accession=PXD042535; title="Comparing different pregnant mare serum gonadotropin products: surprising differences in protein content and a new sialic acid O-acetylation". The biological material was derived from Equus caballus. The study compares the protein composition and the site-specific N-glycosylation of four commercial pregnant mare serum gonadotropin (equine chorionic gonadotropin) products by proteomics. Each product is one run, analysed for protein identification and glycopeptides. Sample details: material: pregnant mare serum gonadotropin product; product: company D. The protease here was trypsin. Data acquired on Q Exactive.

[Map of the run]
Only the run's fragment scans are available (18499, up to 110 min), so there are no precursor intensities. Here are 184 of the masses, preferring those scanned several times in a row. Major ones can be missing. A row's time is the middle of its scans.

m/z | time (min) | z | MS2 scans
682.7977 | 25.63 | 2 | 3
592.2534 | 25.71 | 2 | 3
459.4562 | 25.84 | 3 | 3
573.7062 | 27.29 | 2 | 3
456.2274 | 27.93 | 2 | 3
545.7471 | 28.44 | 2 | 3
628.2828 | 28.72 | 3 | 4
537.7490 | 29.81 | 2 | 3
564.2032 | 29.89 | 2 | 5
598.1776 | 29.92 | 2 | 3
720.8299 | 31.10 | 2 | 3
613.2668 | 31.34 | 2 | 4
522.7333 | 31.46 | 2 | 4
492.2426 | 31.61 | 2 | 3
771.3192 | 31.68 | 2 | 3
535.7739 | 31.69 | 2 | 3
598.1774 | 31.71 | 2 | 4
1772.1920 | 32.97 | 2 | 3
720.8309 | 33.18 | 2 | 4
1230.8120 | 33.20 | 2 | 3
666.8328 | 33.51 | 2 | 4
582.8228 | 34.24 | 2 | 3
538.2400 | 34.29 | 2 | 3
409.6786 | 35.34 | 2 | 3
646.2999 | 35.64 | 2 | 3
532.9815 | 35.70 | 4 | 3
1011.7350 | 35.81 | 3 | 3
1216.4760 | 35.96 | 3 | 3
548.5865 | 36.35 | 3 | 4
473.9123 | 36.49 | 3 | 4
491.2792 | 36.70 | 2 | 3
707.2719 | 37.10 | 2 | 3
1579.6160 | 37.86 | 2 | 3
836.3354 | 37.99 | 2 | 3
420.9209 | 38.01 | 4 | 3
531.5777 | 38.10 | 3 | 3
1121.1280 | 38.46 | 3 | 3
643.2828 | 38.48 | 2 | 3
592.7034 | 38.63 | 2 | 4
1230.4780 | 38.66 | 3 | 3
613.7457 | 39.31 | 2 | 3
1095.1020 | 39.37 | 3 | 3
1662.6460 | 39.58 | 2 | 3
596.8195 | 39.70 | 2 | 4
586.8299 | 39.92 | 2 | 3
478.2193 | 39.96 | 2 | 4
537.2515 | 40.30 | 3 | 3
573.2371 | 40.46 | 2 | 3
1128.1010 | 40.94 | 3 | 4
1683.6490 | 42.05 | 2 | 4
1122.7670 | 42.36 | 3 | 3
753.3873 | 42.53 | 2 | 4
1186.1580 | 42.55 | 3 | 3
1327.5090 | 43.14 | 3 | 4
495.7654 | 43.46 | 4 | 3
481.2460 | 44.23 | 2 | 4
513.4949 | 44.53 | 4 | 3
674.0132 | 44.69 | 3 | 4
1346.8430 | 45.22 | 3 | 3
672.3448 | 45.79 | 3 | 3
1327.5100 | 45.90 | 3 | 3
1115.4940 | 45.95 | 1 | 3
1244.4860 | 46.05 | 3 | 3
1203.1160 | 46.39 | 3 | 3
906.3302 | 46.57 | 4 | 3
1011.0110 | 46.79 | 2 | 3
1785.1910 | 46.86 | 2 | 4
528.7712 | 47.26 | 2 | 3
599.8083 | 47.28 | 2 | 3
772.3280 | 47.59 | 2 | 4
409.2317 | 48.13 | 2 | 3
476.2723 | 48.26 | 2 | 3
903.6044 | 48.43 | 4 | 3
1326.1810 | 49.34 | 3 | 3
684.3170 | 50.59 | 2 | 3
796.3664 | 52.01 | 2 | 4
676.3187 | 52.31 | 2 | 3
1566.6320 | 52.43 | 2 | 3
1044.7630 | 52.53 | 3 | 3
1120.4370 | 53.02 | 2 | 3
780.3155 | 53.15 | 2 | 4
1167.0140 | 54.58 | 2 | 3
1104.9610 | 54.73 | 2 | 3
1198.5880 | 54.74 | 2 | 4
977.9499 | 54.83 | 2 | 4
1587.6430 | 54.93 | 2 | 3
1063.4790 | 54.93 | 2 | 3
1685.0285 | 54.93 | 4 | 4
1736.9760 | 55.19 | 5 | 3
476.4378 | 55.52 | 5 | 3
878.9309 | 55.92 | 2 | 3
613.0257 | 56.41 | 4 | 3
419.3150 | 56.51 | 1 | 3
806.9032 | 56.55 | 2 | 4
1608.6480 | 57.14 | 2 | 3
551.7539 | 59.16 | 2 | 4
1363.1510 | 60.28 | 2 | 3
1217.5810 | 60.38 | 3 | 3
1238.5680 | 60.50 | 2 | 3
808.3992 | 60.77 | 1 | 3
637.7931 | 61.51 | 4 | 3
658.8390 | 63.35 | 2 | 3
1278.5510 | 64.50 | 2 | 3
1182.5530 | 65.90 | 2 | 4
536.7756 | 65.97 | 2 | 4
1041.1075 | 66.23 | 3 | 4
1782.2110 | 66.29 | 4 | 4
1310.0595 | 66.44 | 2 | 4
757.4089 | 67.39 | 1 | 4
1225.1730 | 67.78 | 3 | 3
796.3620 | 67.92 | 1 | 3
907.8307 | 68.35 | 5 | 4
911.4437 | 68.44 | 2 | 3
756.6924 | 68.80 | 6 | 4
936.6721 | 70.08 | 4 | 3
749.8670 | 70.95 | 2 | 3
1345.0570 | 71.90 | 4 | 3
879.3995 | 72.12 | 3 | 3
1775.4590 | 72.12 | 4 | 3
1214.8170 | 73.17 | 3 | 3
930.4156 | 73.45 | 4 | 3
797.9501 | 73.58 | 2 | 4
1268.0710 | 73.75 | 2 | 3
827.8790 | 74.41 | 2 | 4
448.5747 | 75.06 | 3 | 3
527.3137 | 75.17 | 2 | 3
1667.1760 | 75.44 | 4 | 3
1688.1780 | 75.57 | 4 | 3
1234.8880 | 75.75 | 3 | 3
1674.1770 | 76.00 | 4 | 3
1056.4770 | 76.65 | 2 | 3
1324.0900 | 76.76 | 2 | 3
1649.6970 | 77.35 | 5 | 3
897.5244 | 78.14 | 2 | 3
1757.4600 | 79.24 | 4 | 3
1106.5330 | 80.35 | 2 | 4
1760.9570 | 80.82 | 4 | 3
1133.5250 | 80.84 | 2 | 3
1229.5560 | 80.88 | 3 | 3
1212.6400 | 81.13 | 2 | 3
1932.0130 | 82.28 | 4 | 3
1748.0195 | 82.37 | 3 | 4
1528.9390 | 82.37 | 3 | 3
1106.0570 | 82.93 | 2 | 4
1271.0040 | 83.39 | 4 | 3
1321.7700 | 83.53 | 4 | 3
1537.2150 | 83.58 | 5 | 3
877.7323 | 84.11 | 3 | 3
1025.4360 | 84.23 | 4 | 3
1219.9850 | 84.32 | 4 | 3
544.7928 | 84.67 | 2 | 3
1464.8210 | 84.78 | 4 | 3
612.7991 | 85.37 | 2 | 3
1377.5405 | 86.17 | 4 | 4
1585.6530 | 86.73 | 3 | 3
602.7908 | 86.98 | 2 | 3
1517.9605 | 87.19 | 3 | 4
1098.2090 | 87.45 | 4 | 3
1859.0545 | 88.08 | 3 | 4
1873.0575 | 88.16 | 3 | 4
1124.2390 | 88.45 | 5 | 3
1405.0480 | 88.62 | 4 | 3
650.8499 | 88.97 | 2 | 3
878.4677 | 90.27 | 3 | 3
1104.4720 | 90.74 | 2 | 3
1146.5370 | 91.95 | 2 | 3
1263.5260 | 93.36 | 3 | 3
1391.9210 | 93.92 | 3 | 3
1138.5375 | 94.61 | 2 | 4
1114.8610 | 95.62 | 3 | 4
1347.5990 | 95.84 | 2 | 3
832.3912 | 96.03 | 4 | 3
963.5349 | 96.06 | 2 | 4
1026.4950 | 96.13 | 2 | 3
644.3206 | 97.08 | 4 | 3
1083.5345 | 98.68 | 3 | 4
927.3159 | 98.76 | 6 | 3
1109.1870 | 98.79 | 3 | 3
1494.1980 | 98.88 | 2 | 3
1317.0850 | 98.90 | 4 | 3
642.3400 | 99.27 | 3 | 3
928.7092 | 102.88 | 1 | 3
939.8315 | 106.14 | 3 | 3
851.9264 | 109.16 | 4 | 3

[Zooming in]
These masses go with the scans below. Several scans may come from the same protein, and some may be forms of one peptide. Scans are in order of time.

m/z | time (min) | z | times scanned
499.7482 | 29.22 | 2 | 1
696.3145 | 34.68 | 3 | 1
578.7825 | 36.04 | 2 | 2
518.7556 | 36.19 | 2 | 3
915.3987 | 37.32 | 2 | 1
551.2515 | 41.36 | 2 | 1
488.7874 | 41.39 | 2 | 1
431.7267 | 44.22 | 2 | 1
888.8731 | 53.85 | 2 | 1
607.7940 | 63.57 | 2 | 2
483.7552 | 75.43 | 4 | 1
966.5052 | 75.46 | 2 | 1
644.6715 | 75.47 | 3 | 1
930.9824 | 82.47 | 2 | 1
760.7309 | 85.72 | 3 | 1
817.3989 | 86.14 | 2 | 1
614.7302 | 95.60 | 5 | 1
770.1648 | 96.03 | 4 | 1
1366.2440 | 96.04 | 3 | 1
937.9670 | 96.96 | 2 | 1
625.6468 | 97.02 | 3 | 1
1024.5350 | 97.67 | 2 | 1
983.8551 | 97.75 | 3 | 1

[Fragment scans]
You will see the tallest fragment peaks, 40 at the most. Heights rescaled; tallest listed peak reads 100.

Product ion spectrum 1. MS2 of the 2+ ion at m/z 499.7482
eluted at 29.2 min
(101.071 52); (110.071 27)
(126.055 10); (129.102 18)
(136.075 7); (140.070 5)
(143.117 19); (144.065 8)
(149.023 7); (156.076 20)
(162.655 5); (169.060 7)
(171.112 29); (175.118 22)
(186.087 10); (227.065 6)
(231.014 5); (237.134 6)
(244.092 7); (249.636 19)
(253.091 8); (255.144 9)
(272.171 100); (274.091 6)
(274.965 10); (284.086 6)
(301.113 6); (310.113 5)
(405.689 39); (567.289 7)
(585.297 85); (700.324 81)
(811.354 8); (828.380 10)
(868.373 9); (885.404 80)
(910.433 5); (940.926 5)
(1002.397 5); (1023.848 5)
Candidates, best first:
1. LGQDSPEPR [99%]
Source protein: Plexin domain containing 2 (PLXDC2, F6QFQ3)
Fragment ions: 175.118 is y1; 272.171 is y2; 249.636 is y4^2+; 585.297 is y5; 700.324 is y6; 828.380 is y7; 885.404 is y8; 171.112 is b2; 255.144 is y2-17; 567.289 is y5-18; 811.354 is y7-17; 405.689 is y7-18^2+; 868.373 is y8-17; 143.117 is a2; 186.087 is int(GQ); 244.092 is int(QD); 301.113 is int(GQD); 101.071 is Imm-Q

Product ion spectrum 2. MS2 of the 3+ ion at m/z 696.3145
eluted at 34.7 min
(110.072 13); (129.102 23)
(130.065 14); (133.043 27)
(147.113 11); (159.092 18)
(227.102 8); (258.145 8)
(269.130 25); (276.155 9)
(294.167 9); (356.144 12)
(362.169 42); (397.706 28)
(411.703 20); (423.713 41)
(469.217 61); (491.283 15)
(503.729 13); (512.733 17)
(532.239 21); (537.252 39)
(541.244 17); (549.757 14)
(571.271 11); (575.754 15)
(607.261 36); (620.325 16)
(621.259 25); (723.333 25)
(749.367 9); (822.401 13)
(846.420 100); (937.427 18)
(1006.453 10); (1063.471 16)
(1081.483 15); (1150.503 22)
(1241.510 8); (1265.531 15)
Candidates, best first:
1. HRQDWVDSGC(+57.02)PEESKEK [99%]
Source protein: Plexin domain containing 2 (PLXDC2, F6QFQ3)
Fragment ions: 147.113 is y1; 276.155 is y2; 491.283 is y4; 620.325 is y5; 749.367 is y6; 846.420 is y7; 423.713 is y7^2+; 1006.453 is y8; 503.729 is y8^2+; 1063.471 is y9; 532.239 is y9^2+; 1150.503 is y10; 575.754 is y10^2+; 1265.531 is y11; 294.167 is b2; 537.252 is b4; 269.130 is b4^2+; 723.333 is b5; 362.169 is b5^2+; 822.401 is b6; 411.703 is b6^2+; 937.427 is b7; 469.217 is b7^2+; 512.733 is b8^2+; 1081.483 is b9; 541.244 is b9^2+; 1241.510 is b10; 621.259 is b10^2+; 129.102 is y1-18; 258.145 is y2-18; 227.102 is int(PE); 356.144 is int(PEE); 571.271 is int(PEESK); 110.072 is Imm-H; 133.043 is Imm-C(cam); 159.092 is Imm-W

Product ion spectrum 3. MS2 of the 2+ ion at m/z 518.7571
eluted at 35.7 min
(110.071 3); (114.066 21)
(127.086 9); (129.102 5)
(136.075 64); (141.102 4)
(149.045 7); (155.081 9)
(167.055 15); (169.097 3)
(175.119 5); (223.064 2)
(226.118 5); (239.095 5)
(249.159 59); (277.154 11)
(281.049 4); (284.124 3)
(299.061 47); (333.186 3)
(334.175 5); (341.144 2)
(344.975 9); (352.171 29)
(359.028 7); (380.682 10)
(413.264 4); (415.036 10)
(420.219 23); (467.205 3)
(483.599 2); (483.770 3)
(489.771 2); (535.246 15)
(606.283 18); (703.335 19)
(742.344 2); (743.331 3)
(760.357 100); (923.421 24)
Candidates, best first:
1. IYGPADSASR [99%]
Source protein: Plexin domain containing 2 (PLXDC2, F6QFQ3)
Fragment ions: 175.119 is y1; 333.186 is y3; 420.219 is y4; 535.246 is y5; 606.283 is y6; 703.335 is y7; 352.171 is y7^2+; 760.357 is y8; 380.682 is y8^2+; 923.421 is y9; 277.154 is b2; 334.175 is b3; 742.344 is y8-18; 743.331 is y8-17; 249.159 is a2; 127.086 is int(GP-28); 141.102 is int(PA-28); 155.081 is int(GP); 169.097 is int(PA); 226.118 is int(GPA); 284.124 is int(PAD); 341.144 is int(GPAD); 136.075 is Imm-Y

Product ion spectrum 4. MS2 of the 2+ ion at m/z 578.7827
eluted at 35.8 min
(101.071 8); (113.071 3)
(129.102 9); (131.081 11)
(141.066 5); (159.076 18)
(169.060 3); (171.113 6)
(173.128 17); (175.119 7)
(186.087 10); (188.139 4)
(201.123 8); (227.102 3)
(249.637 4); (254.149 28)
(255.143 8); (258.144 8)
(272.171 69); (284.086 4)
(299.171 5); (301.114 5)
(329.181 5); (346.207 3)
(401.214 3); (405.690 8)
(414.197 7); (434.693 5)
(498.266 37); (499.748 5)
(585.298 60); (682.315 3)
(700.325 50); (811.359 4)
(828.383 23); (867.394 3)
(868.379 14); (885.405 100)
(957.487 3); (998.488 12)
Relative to scan 1, this peptide measures about 158.07 Da heavier. Recurring here: that scan's y1, y2, y5, y6 and y7. Shifted by that mass: that scan's b2 to 329.181 (b4 here).
Candidates, best first:
1. ASLGQDSPEPR [99%]
Source protein: Plexin domain containing 2 (PLXDC2, F6QFQ3)
Fragment ions: 175.119 is y1; 272.171 is y2; 401.214 is y3; 498.266 is y4; 585.298 is y5; 700.325 is y6; 828.383 is y7; 998.488 is y9; 499.748 is y9^2+; 159.076 is b2; 329.181 is b4; 255.143 is y2-17; 682.315 is y6-18; 811.359 is y7-17; 405.690 is y7-18^2+; 434.693 is y8-17^2+; 141.066 is b2-18; 254.149 is b3-18; 131.081 is a2; 171.113 is int(LG); 173.128 is int(SL-28); 186.087 is int(GQ); 201.123 is int(SL); 227.102 is int(PE); 258.144 is int(SLG); 299.171 is int(LGQ); 301.114 is int(GQD); 414.197 is int(LGQD); 101.071 is Imm-Q

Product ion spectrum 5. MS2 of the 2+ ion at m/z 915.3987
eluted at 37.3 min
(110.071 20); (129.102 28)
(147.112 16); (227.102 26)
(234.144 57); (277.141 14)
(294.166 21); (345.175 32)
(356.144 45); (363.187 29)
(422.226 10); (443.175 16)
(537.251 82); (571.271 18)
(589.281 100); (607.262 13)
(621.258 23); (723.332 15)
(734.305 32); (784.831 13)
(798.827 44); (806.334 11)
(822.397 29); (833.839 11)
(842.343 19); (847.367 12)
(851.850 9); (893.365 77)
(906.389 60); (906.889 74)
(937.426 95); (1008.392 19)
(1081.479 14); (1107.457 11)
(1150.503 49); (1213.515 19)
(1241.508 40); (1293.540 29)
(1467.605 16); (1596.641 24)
Against scan 2, the neutral mass is about 257.14 Da lighter. Recurring here: scan 2's b4, b5, b6, b7, b9, b10, b10^2+ and y1. Shifted by that mass: that scan's y4 to 234.144 (y2 here), y5 to 363.187 (y3 here), y7 to 589.281 (y5 here), y9 to 806.334 (y7 here), y10 to 893.365 (y8 here).
Candidates, best first:
1. HRQDWVDSGC(+57.02)PEESK [99%]
Source protein: Plexin domain containing 2 (PLXDC2, F6QFQ3)
Fragment ions: 147.112 is y1; 234.144 is y2; 363.187 is y3; 589.281 is y5; 806.334 is y7; 893.365 is y8; 1008.392 is y9; 1107.457 is y10; 1293.540 is y11; 294.166 is b2; 422.226 is b3; 537.251 is b4; 723.332 is b5; 822.397 is b6; 937.426 is b7; 1081.479 is b9; 1241.508 is b10; 621.258 is b10^2+; 1467.605 is b12; 734.305 is b12^2+; 1596.641 is b13; 798.827 is b13^2+; 842.343 is b14^2+; 129.102 is y1-18; 345.175 is y3-18; 571.271 is y5-18; 277.141 is b2-17; 1213.515 is a10; 906.389 is p-18^2+; 906.889 is p-17^2+; 227.102 is int(PE); 356.144 is int(PEE); 443.175 is int(PEES); 110.071 is Imm-H

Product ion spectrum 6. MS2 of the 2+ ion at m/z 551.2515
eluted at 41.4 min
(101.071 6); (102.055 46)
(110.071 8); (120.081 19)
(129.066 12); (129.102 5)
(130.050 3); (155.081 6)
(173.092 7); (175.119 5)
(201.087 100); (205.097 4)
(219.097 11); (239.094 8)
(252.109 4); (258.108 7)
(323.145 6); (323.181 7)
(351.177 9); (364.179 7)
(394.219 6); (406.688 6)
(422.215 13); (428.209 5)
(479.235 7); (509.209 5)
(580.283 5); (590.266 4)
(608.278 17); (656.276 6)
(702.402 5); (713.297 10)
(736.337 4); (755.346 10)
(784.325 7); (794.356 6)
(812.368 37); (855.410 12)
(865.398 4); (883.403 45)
Candidates, best first:
1. VGGHAGEFGAEA [99%]
Source protein: a variant or close relative of Hemoglobin subunit alpha (HBA, P01958)
Fragment ions: 219.097 is y2; 351.177 is b4; 422.215 is b5; 479.235 is b6; 608.278 is b7; 755.346 is b8; 812.368 is b9; 406.688 is b9^2+; 883.403 is b10; 201.087 is y2-18; 590.266 is b7-18; 794.356 is b9-18; 865.398 is b10-18; 129.102 is a2; 323.181 is a4; 394.219 is a5; 580.283 is a7; 855.410 is a10; 101.071 is int(AG-28); 129.066 is int(AG); 205.097 is int(FG); 252.109 is int(GGH); 258.108 is int(AGE); 323.145 is int(GGHA); 102.055 is Imm-E; 110.071 is Imm-H; 120.081 is Imm-F

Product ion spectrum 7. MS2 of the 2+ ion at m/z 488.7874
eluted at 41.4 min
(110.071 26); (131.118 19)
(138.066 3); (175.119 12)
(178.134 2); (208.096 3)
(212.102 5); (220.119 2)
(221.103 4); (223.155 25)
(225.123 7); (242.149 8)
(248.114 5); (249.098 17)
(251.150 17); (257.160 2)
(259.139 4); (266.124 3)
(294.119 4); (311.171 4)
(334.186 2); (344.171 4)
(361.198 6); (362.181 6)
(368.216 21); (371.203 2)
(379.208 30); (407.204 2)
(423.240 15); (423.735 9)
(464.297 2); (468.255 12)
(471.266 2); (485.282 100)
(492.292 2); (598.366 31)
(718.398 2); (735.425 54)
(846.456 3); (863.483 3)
Candidates, best first:
1. IQHIPNVR [99%]
Source protein: Plexin domain containing 2 (PLXDC2, F6QFQ3)
Fragment ions: 175.119 is y1; 485.282 is y4; 598.366 is y5; 735.425 is y6; 368.216 is y6^2+; 863.483 is y7; 242.149 is b2; 379.208 is b3; 492.292 is b4; 257.160 is y2-17; 371.203 is y3-17; 468.255 is y4-17; 718.398 is y6-17; 846.456 is y7-17; 423.735 is y7-17^2+; 225.123 is b2-17; 361.198 is b3-18; 362.181 is b3-17; 464.297 is a4; 212.102 is int(PN); 223.155 is int(HI-28); 251.150 is int(HI); 266.124 is int(QH); 311.171 is int(PNV); 110.071 is Imm-H

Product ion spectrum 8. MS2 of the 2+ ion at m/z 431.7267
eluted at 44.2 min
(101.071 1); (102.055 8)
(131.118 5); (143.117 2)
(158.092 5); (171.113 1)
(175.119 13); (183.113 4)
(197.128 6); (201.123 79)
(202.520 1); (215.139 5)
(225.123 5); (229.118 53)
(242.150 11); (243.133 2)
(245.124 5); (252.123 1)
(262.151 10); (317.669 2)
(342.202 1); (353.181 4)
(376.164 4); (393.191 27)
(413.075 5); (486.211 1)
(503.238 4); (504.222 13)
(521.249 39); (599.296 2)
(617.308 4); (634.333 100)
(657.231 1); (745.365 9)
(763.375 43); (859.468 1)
Candidates, best first:
1. VELQMSR [99%]
Source protein: Plexin domain containing 2 (PLXDC2, F6QFQ3)
Fragment ions: 175.119 is y1; 262.151 is y2; 393.191 is y3; 521.249 is y4; 634.333 is y5; 317.669 is y5^2+; 763.375 is y6; 229.118 is b2; 342.202 is b3; 158.092 is y1-17; 245.124 is y2-17; 376.164 is y3-17; 503.238 is y4-18; 504.222 is y4-17; 252.123 is y4-18^2+; 617.308 is y5-17; 745.365 is y6-18; 201.123 is a2; 215.139 is int(EL-28); 225.123 is int(EL-18); 242.150 is int(LQ); 243.133 is int(EL); 101.071 is Imm-Q; 102.055 is Imm-E

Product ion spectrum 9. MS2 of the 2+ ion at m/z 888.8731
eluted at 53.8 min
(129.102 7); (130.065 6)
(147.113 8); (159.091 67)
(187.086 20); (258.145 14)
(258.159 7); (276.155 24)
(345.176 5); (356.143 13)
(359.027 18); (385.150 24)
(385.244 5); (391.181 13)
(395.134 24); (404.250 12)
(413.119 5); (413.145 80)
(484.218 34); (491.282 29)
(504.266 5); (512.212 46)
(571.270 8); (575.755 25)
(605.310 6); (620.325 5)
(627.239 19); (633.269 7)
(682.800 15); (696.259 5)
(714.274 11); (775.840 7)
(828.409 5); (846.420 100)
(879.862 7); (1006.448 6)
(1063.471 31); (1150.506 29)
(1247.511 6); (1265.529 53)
Relative to scan 2, the neutral mass is about 310.19 Da lighter. Recurring here: scan 2's y4, y5, y7, y8, y9, y10, y10^2+ and y11. Shifted by that mass: that scan's b5 to 413.145 (b3 here), b6 to 512.212 (b4 here), b7 to 627.239 (b5 here).
Candidates, best first:
1. (-17.03)-QDWVDSGC(+57.02)PEESKEK [99%]
Source protein: Plexin domain containing 2 (PLXDC2, F6QFQ3)
Fragment ions: 147.113 is y1; 276.155 is y2; 404.250 is y3; 491.282 is y4; 620.325 is y5; 846.420 is y7; 1006.448 is y8; 1063.471 is y9; 1150.506 is y10; 575.755 is y10^2+; 1265.529 is y11; 633.269 is y11^2+; 682.800 is y12^2+; 775.840 is y13^2+; 413.145 is b3; 512.212 is b4; 627.239 is b5; 714.274 is b6; 129.102 is y1-18; 258.145 is y2-18; 828.409 is y7-18; 1247.511 is y11-18; 395.134 is b3-18; 696.259 is b6-18; 385.150 is a3; 484.218 is a4; 879.862 is p-18^2+; 345.176 is int(ESK); 356.143 is int(PEE); 571.270 is int(PEESK); 159.091 is Imm-W

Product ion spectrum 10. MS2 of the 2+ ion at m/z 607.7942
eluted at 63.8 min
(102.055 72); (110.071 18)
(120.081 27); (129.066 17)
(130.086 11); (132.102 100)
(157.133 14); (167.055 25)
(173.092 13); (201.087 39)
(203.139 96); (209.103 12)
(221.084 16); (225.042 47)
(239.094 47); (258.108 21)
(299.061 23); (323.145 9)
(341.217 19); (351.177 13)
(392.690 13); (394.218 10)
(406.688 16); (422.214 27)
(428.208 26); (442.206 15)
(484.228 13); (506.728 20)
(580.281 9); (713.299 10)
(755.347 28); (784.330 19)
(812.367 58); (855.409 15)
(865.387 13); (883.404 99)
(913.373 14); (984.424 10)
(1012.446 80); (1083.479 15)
Relative to scan 6, the neutral mass is about 113.09 Da heavier. Shared peaks include that scan's b4, b5, b8, b9, b9^2+ and b10.
Candidates, best first:
1. VGGHAGEFGAEAL [99%]
Source protein: a variant or close relative of Hemoglobin subunit alpha (HBA, P01958)
Fragment ions: 132.102 is y1; 203.139 is y2; 351.177 is b4; 422.214 is b5; 755.347 is b8; 812.367 is b9; 406.688 is b9^2+; 883.404 is b10; 442.206 is b10^2+; 1012.446 is b11; 506.728 is b11^2+; 1083.479 is b12; 865.387 is b10-18; 394.218 is a5; 855.409 is a10; 129.066 is int(AG); 173.092 is int(AE-28); 201.087 is int(AE); 209.103 is int(HA); 258.108 is int(AGE); 323.145 is int(GGHA); 102.055 is Imm-E; 110.071 is Imm-H; 120.081 is Imm-F

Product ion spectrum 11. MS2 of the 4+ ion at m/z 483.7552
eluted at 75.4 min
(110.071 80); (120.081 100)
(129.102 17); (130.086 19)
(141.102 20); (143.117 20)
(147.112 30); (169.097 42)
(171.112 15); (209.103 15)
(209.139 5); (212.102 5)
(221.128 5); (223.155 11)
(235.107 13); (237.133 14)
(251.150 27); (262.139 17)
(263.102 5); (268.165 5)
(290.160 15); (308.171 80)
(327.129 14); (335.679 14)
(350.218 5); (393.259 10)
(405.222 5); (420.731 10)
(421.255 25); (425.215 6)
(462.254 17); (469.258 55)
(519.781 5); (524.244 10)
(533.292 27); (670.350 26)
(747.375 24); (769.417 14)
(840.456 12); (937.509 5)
Candidates, best first:
1. AVHLPNDFTPAVHASLDK [99%]
Source protein: Hemoglobin subunit alpha (HBA, P01958) (or a close relative)
Fragment ions: 147.112 is y1; 262.139 is y2; 462.254 is y4; 533.292 is y5; 670.350 is y6; 335.679 is y6^2+; 769.417 is y7; 840.456 is y8; 420.731 is y8^2+; 937.509 is y9; 469.258 is y9^2+; 519.781 is y10^2+; 171.112 is b2; 308.171 is b3; 421.255 is b4; 747.375 is b7; 129.102 is y1-18; 130.086 is y1-17; 290.160 is b3-18; 143.117 is a2; 393.259 is a4; 141.102 is int(PA-28); 169.097 is int(PA); 209.103 is int(HA); 209.139 is int(VH-28); 212.102 is int(PN); 223.155 is int(HL-28); 235.107 is int(DF-28); 237.133 is int(VH); 251.150 is int(HL); 263.102 is int(DF); 268.165 is int(PAV); 327.129 is int(PND); 350.218 is int(VHL); 405.222 is int(PAVH); 110.071 is Imm-H; 120.081 is Imm-F

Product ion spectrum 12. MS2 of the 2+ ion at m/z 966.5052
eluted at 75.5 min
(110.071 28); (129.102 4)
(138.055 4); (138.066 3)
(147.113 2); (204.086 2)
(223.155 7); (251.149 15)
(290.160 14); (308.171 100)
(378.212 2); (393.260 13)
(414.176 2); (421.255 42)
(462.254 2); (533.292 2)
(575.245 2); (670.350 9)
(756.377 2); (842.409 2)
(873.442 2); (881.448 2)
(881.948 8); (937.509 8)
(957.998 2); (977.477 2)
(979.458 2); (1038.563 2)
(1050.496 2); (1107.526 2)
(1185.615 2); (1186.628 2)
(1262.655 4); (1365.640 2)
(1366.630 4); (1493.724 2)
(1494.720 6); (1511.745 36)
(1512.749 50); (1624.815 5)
The same neutral mass as scan 11, at another charge and at about the same time. Shared peaks include that scan's b3, b4, y1, y4, y5, y6 and y9.
Candidates, best first:
1. AVHLPNDFTPAVHASLDK [99%]
Source protein: Hemoglobin subunit alpha (HBA, P01958) (or a close relative)
Fragment ions: 147.113 is y1; 462.254 is y4; 533.292 is y5; 670.350 is y6; 937.509 is y9; 1038.563 is y10; 1185.615 is y11; 1511.745 is y14; 756.377 is y14^2+; 1624.815 is y15; 881.448 is y16^2+; 308.171 is b3; 421.255 is b4; 1262.655 is b12; 129.102 is y1-18; 1493.724 is y14-18; 1494.720 is y14-17; 290.160 is b3-18; 977.477 is b9-18; 393.260 is a4; 223.155 is int(HL-28); 251.149 is int(HL); 575.245 is int(PNDFT); 110.071 is Imm-H; 1186.628 is y11 isotope; 1512.749 is y14 isotope

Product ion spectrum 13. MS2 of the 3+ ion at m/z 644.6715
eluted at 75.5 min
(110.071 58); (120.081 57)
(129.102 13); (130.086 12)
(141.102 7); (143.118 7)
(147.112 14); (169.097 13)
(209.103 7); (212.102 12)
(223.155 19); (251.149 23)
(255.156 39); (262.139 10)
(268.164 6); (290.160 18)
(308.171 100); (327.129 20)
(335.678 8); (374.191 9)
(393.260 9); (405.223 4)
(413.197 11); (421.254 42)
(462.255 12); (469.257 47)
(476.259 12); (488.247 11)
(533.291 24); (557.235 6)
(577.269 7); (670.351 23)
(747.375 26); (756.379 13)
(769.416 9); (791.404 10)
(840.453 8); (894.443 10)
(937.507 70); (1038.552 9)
Same neutral mass as scan 11, in a different charge state and at about the same time. Shared peaks include scan 11's y4, y5, y6, y6^2+, y7, y8, y9 and y9^2+.
Candidates, best first:
1. AVHLPNDFTPAVHASLDK [99%]
Source protein: Hemoglobin subunit alpha (HBA, P01958) (or a close relative)
Fragment ions: 147.112 is y1; 262.139 is y2; 462.255 is y4; 533.291 is y5; 670.351 is y6; 335.678 is y6^2+; 769.416 is y7; 840.453 is y8; 937.507 is y9; 469.257 is y9^2+; 1038.552 is y10; 756.379 is y14^2+; 308.171 is b3; 421.254 is b4; 747.375 is b7; 374.191 is b7^2+; 894.443 is b8; 129.102 is y1-18; 130.086 is y1-17; 290.160 is b3-18; 143.118 is a2; 393.260 is a4; 141.102 is int(PA-28); 169.097 is int(PA); 209.103 is int(HA); 212.102 is int(PN); 223.155 is int(HL-28); 251.149 is int(HL); 268.164 is int(PAV); 327.129 is int(PND); 405.223 is int(PAVH); 476.259 is int(PAVHA); 110.071 is Imm-H; 120.081 is Imm-F

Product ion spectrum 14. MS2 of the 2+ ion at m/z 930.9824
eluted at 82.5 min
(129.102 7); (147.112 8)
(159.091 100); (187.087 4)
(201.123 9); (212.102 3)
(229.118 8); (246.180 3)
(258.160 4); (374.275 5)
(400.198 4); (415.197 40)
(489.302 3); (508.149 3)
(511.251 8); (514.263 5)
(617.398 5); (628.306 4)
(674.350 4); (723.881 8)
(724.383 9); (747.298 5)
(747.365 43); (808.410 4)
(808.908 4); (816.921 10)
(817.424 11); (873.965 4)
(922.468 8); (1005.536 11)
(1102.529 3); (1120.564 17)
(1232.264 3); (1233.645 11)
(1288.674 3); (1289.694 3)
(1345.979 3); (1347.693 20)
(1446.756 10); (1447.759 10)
Candidates, best first:
1. DLWVNIDQMEKDKVK [99%]
Source protein: Plexin domain containing 2 (PLXDC2, F6QFQ3)
Fragment ions: 147.112 is y1; 246.180 is y2; 374.275 is y3; 489.302 is y4; 617.398 is y5; 1005.536 is y8; 1120.564 is y9; 1233.645 is y10; 1347.693 is y11; 674.350 is y11^2+; 1446.756 is y12; 723.881 is y12^2+; 816.921 is y13^2+; 229.118 is b2; 415.197 is b3; 514.263 is b4; 628.306 is b5; 129.102 is y1-18; 808.410 is y13-17^2+; 201.123 is a2; 922.468 is p-17^2+; 400.198 is int(WVN); 159.091 is Imm-W; 724.383 is y12^2+ isotope; 808.908 is y13-17^2+ isotope; 817.424 is y13^2+ isotope; 1447.759 is y12 isotope

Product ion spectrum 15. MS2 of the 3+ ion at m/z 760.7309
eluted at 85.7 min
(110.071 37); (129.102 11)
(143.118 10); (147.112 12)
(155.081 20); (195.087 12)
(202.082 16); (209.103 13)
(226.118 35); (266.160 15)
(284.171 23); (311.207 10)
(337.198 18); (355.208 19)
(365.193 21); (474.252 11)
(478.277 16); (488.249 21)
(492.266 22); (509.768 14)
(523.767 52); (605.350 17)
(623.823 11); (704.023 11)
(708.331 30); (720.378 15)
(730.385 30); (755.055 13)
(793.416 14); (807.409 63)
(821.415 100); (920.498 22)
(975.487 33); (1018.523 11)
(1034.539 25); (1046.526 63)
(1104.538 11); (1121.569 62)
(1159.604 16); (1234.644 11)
Candidates, best first:
1. AVGHLDDLPGALSNLSDLHAHK [99%]
Source protein: Hemoglobin subunit alpha (HBA, P01958) (or a close relative)
Fragment ions: 147.112 is y1; 284.171 is y2; 355.208 is y3; 492.266 is y4; 605.350 is y5; 720.378 is y6; 807.409 is y7; 920.498 is y8; 1034.539 is y9; 1121.569 is y10; 1234.644 is y11; 730.385 is y14^2+; 704.023 is y20^3+; 365.193 is b4; 478.277 is b5; 708.331 is b7; 821.415 is b8; 975.487 is b10; 488.249 is b10^2+; 1046.526 is b11; 523.767 is b11^2+; 1159.604 is b12; 623.823 is b13^2+; 129.102 is y1-18; 266.160 is y2-18; 337.198 is y3-18; 1104.538 is y10-17; 143.118 is a2; 793.416 is a8; 755.055 is p-17^3+; 155.081 is int(PG); 195.087 is int(GH); 202.082 is int(SN); 209.103 is int(HA); 226.118 is int(PGA); 110.071 is Imm-H

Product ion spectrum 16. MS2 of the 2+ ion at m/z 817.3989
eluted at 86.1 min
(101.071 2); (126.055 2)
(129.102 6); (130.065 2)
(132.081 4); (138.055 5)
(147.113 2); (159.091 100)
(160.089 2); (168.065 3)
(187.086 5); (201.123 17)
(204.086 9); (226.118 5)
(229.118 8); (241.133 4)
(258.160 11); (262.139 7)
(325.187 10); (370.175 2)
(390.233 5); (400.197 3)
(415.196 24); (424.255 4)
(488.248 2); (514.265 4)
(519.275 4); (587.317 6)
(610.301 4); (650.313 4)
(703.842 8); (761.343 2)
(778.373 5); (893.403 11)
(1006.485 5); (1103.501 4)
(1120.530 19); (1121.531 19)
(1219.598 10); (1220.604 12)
Compared with scan 14, this peptide measures about 227.17 Da lighter. The peaks in common include that scan's b2, b3, b4 and y1. Moved by the same mass: that scan's y4 to 262.139 (y2 here), y5 to 390.233 (y3 here), y8 to 778.373 (y6 here), y9 to 893.403 (y7 here), y10 to 1006.485 (y8 here).
Candidates, best first:
1. DLWVNIDQMEKDK [99%]
Source protein: Plexin domain containing 2 (PLXDC2, F6QFQ3)
Fragment ions: 147.113 is y1; 262.139 is y2; 390.233 is y3; 519.275 is y4; 650.313 is y5; 778.373 is y6; 893.403 is y7; 1006.485 is y8; 1120.530 is y9; 1219.598 is y10; 610.301 is y10^2+; 229.118 is b2; 415.196 is b3; 514.265 is b4; 129.102 is y1-18; 761.343 is y6-17; 1103.501 is y9-17; 201.123 is a2; 400.197 is int(WVN); 101.071 is Imm-Q; 159.091 is Imm-W; 1121.531 is y9 isotope; 1220.604 is y10 isotope

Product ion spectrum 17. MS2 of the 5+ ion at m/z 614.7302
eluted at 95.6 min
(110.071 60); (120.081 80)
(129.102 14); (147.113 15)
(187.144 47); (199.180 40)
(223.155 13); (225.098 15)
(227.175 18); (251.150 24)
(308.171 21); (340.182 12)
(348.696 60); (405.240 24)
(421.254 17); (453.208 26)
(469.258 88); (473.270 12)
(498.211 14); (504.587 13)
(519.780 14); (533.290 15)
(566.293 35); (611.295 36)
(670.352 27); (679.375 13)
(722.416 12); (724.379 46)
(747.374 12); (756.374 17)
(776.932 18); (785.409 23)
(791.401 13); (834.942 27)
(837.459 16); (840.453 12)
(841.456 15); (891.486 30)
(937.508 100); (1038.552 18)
Relative to scan 12, the neutral mass is about 1137.62 Da heavier. The peaks in common include that scan's y1, y5, y6, y9, y10 and y14^2+.
Candidates, best first:
1. LLSHC(+57.02)LLSTLAVHLPNDFTPAVHASLDK [90%]
Source protein: Hemoglobin subunit alpha (HBA, P01958) (or a close relative)
Fragment ions: 147.113 is y1; 533.290 is y5; 670.352 is y6; 840.453 is y8; 937.508 is y9; 469.258 is y9^2+; 1038.552 is y10; 519.780 is y10^2+; 756.374 is y14^2+; 504.587 is y14^3+; 227.175 is b2; 611.295 is b5; 724.379 is b6; 837.459 is b7; 129.102 is y1-18; 747.374 is y14-18^2+; 199.180 is a2; 223.155 is int(HL-28); 225.098 is int(SH); 251.150 is int(HL); 308.171 is int(AVH); 421.254 is int(LAVH); 498.211 is int(LSHC(+57.02)); 110.071 is Imm-H; 120.081 is Imm-F

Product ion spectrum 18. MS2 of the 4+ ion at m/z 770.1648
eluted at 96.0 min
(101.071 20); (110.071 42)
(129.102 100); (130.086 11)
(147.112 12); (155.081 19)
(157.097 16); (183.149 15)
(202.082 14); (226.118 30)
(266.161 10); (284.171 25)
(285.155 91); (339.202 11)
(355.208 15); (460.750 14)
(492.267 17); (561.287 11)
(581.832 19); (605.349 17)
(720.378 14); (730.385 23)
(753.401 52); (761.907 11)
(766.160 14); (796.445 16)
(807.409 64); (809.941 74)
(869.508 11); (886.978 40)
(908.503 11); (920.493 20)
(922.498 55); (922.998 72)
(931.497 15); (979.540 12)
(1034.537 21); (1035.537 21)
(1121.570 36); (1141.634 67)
Relative to scan 15, the neutral mass is about 797.46 Da heavier. Recurring here: scan 15's y4, y5, y6, y7, y8, y9, y10 and y14^2+. Moved by the same mass, divided by the ion's charge: that scan's b10^2+ to 886.978 (b18^2+ here), b11^2+ to 922.498 (b19^2+ here).
Candidates, best first:
1. KVGDALTLAVGHLDDLPGALSNLSDLHAHK [99%]
Source protein: Hemoglobin subunit alpha (HBA, P01958) (or a close relative)
Fragment ions: 147.112 is y1; 284.171 is y2; 355.208 is y3; 492.267 is y4; 605.349 is y5; 720.378 is y6; 807.409 is y7; 920.493 is y8; 460.750 is y8^2+; 1034.537 is y9; 1121.570 is y10; 561.287 is y10^2+; 730.385 is y14^2+; 869.508 is b9; 581.832 is b12^2+; 753.401 is b15^2+; 809.941 is b16^2+; 886.978 is b18^2+; 922.498 is b19^2+; 129.102 is y1-18; 130.086 is y1-17; 266.161 is y2-18; 155.081 is int(PG); 157.097 is int(VG); 202.082 is int(SN); 226.118 is int(PGA); 339.202 is int(LPGA); 110.071 is Imm-H; 922.998 is b19^2+ isotope; 1035.537 is y9 isotope

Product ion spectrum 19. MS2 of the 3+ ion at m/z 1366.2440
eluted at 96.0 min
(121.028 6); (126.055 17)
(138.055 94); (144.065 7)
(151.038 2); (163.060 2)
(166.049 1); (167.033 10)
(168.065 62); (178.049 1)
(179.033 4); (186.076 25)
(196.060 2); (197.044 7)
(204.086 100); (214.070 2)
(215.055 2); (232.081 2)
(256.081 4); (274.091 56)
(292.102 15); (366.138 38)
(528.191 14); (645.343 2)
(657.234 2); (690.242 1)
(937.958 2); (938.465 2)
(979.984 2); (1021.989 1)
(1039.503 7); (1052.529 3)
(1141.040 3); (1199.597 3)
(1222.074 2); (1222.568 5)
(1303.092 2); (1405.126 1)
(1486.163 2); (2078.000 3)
Candidates, best first:
1. VNLSFDFPFYGHYLR with an N-glycan of about 2222 Da, composition not settled [90%]
Source protein: Plexin domain containing 2 (PLXDC2, F6QFQ3)
Fragment ions: 645.343 is y5; 1052.529 is y8; 1199.597 is y9; 938.465 is y7-17; 138.055 is oxonium HexNAc fragment; 144.065 is oxonium HexNAc fragment; 168.065 is oxonium HexNAc-2H2O; 186.076 is oxonium HexNAc-H2O; 204.086 is oxonium HexNAc; 274.091 is oxonium NeuAc-H2O; 292.102 is oxonium NeuAc; 366.138 is oxonium HexHexNAc; 528.191 is oxonium Hex2HexNAc; 657.234 is oxonium HexHexNAcNeuAc; 937.958 is Y0^2+; 1039.503 is Y1^2+; 1141.040 is Y2^2+; 1222.074 is Y3^2+; 1303.092 is Y4^2+; 2078.000 is Y1; 1222.568 is Y3^2+ isotope

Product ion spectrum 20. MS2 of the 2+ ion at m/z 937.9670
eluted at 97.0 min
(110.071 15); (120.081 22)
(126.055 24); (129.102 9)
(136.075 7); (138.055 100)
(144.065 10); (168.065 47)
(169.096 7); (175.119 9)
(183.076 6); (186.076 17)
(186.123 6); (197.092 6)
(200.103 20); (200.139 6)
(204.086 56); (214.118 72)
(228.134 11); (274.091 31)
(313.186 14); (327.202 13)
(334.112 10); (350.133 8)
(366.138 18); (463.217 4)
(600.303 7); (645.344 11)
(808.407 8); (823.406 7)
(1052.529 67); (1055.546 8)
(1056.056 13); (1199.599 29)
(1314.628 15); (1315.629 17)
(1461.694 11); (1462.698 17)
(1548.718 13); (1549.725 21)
Candidates, best first:
1. VNLSFDFPFYGHYLR [99%]
Source protein: Plexin domain containing 2 (PLXDC2, F6QFQ3)
Fragment ions: 175.119 is y1; 645.344 is y5; 808.407 is y6; 1052.529 is y8; 1199.599 is y9; 600.303 is y9^2+; 1314.628 is y10; 1461.694 is y11; 1548.718 is y12; 214.118 is b2; 327.202 is b3; 197.092 is b2-17; 186.123 is a2; 200.139 is int(NL-28); 228.134 is int(NL); 350.133 is int(SFD); 463.217 is int(LSFD); 110.071 is Imm-H; 120.081 is Imm-F; 136.075 is Imm-Y; 1315.629 is y10 isotope; 1462.698 is y11 isotope; 1549.725 is y12 isotope

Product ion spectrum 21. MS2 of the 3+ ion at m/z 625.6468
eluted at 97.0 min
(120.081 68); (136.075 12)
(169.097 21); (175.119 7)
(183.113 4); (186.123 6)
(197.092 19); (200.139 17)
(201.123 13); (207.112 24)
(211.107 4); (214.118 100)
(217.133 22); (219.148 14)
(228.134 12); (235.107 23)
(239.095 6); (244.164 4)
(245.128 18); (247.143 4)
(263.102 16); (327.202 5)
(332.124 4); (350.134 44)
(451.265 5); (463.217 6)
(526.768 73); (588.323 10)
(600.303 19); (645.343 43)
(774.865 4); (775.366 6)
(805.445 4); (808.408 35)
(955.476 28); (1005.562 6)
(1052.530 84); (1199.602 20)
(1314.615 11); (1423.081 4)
Same neutral mass as scan 20, at another charge and at about the same time. Recurring here: scan 20's b3, y1, y5, y6, y8, y9, y9^2+ and y10.
Candidates, best first:
1. VNLSFDFPFYGHYLR [99%]
Source protein: Plexin domain containing 2 (PLXDC2, F6QFQ3)
Fragment ions: 175.119 is y1; 451.265 is y3; 588.323 is y4; 645.343 is y5; 808.408 is y6; 955.476 is y7; 1052.530 is y8; 526.768 is y8^2+; 1199.602 is y9; 600.303 is y9^2+; 1314.615 is y10; 774.865 is y12^2+; 214.118 is b2; 327.202 is b3; 197.092 is b2-17; 186.123 is a2; 183.113 is int(LS-18); 200.139 is int(NL-28); 201.123 is int(LS); 207.112 is int(SF-28); 217.133 is int(FP-28); 228.134 is int(NL); 235.107 is int(SF); 245.128 is int(FP); 263.102 is int(FD); 332.124 is int(SFD-18); 350.134 is int(SFD); 463.217 is int(LSFD); 120.081 is Imm-F; 136.075 is Imm-Y; 775.366 is y12^2+ isotope

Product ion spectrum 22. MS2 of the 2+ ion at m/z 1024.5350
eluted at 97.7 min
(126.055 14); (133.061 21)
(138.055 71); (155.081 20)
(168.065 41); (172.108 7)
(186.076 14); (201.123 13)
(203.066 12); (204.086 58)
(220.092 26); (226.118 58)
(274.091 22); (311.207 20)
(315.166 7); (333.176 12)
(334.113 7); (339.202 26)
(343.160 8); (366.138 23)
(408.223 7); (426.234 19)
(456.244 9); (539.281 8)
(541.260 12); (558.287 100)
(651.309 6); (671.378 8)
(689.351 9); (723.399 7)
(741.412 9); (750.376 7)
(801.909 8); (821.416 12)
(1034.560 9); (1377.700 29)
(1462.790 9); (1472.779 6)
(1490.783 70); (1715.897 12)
Candidates, best first:
1. VGDALTLAVGHLDDLPGALSN [90%]
Source protein: Hemoglobin subunit alpha (HBA, P01958) (or a close relative)
Fragment ions: 133.061 is y1; 220.092 is y2; 333.176 is y3; 558.287 is y6; 343.160 is b4; 456.244 is b5; 741.412 is b8; 1034.560 is b11; 1377.700 is b14; 689.351 is b14^2+; 1490.783 is b15; 1715.897 is b18; 203.066 is y2-17; 315.166 is y3-18; 541.260 is y6-17; 539.281 is b6-18; 723.399 is b8-18; 1472.779 is b15-18; 1462.790 is a15; 155.081 is int(PG); 201.123 is int(LS); 226.118 is int(PGA); 339.202 is int(LPGA); 426.234 is int(PGALS)

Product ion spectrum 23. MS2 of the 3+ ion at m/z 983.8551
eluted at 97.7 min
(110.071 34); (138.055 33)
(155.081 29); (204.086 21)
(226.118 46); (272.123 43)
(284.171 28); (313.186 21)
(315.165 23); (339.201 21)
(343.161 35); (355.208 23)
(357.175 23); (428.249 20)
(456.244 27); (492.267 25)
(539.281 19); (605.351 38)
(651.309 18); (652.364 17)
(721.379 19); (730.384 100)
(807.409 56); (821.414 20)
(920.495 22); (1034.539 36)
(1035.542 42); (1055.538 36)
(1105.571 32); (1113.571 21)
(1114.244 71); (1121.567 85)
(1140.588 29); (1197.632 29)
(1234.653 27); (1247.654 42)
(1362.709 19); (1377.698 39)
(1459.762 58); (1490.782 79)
Relative to scan 18, the neutral mass is about 128.09 Da lighter. The peaks in common include that scan's y3, y4, y5, y7, y8, y9, y10 and y14^2+.
Candidates, best first:
1. VGDALTLAVGHLDDLPGALSNLSDLHAHK [99%]
Source protein: Hemoglobin subunit alpha (HBA, P01958) (or a close relative)
Fragment ions: 284.171 is y2; 355.208 is y3; 492.267 is y4; 605.351 is y5; 807.409 is y7; 920.495 is y8; 1034.539 is y9; 1121.567 is y10; 1234.653 is y11; 1362.709 is y13; 1459.762 is y14; 730.384 is y14^2+; 1055.538 is y20^2+; 1140.588 is y22^2+; 1247.654 is y24^2+; 272.123 is b3; 343.161 is b4; 456.244 is b5; 1377.698 is b14; 1490.782 is b15; 721.379 is y14-18^2+; 539.281 is b6-18; 652.364 is b7-18; 315.165 is a4; 428.249 is a5; 155.081 is int(PG); 226.118 is int(PGA); 339.201 is int(LPGA); 357.175 is int(GDAL); 110.071 is Imm-H; 1035.542 is y9 isotope

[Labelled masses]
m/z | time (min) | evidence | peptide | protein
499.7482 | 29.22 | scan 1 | LGQDSPEPR | PLXDC2
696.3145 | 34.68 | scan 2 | HRQDWVDSGC(+57.02)PEESKEK | PLXDC2
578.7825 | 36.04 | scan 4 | ASLGQDSPEPR | PLXDC2
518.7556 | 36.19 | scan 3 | IYGPADSASR | PLXDC2
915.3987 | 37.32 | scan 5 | HRQDWVDSGC(+57.02)PEESK | PLXDC2
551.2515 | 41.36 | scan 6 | VGGHAGEFGAEA | a variant or close relative of HBA
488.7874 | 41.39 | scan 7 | IQHIPNVR | PLXDC2
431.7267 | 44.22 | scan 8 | VELQMSR | PLXDC2
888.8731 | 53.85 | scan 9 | (-17.03)-QDWVDSGC(+57.02)PEESKEK | PLXDC2
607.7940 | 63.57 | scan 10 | VGGHAGEFGAEAL | a variant or close relative of HBA
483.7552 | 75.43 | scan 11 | AVHLPNDFTPAVHASLDK | HBA (or a close relative)
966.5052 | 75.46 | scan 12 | AVHLPNDFTPAVHASLDK | HBA (or a close relative)
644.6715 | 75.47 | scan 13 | AVHLPNDFTPAVHASLDK | HBA (or a close relative)
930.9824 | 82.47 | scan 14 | DLWVNIDQMEKDKVK | PLXDC2
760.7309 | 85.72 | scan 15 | AVGHLDDLPGALSNLSDLHAHK | HBA (or a close relative)
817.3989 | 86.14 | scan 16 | DLWVNIDQMEKDK | PLXDC2
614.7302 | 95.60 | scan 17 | LLSHC(+57.02)LLSTLAVHLPNDFTPAVHASLDK | HBA (or a close relative)
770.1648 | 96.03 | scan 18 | KVGDALTLAVGHLDDLPGALSNLSDLHAHK | HBA (or a close relative)
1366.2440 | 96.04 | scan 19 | VNLSFDFPFYGHYLR carrying about 2222 Da of N-glycan of unsettled composition | PLXDC2
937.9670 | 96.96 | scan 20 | VNLSFDFPFYGHYLR | PLXDC2
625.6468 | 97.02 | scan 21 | VNLSFDFPFYGHYLR | PLXDC2
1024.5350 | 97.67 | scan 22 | VGDALTLAVGHLDDLPGALSN | HBA (or a close relative)
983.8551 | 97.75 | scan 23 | VGDALTLAVGHLDDLPGALSNLSDLHAHK | HBA (or a close relative)

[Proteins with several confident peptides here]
- Scans 1, 2, 3, 4, 5, 7, 8, 9, 14, 16, 19, 20 and 21: 11 peptides of Plexin domain containing 2 (PLXDC2, F6QFQ3). These scans cover residues 80-90, 120-144, 159-173, 290-297, 307-313 and 362-378 of its 529 residues.
- Scans 6, 10, 11, 12, 13, 15, 17, 18, 22 and 23: 8 peptides of Hemoglobin subunit alpha (HBA, P01958) or of its close relatives.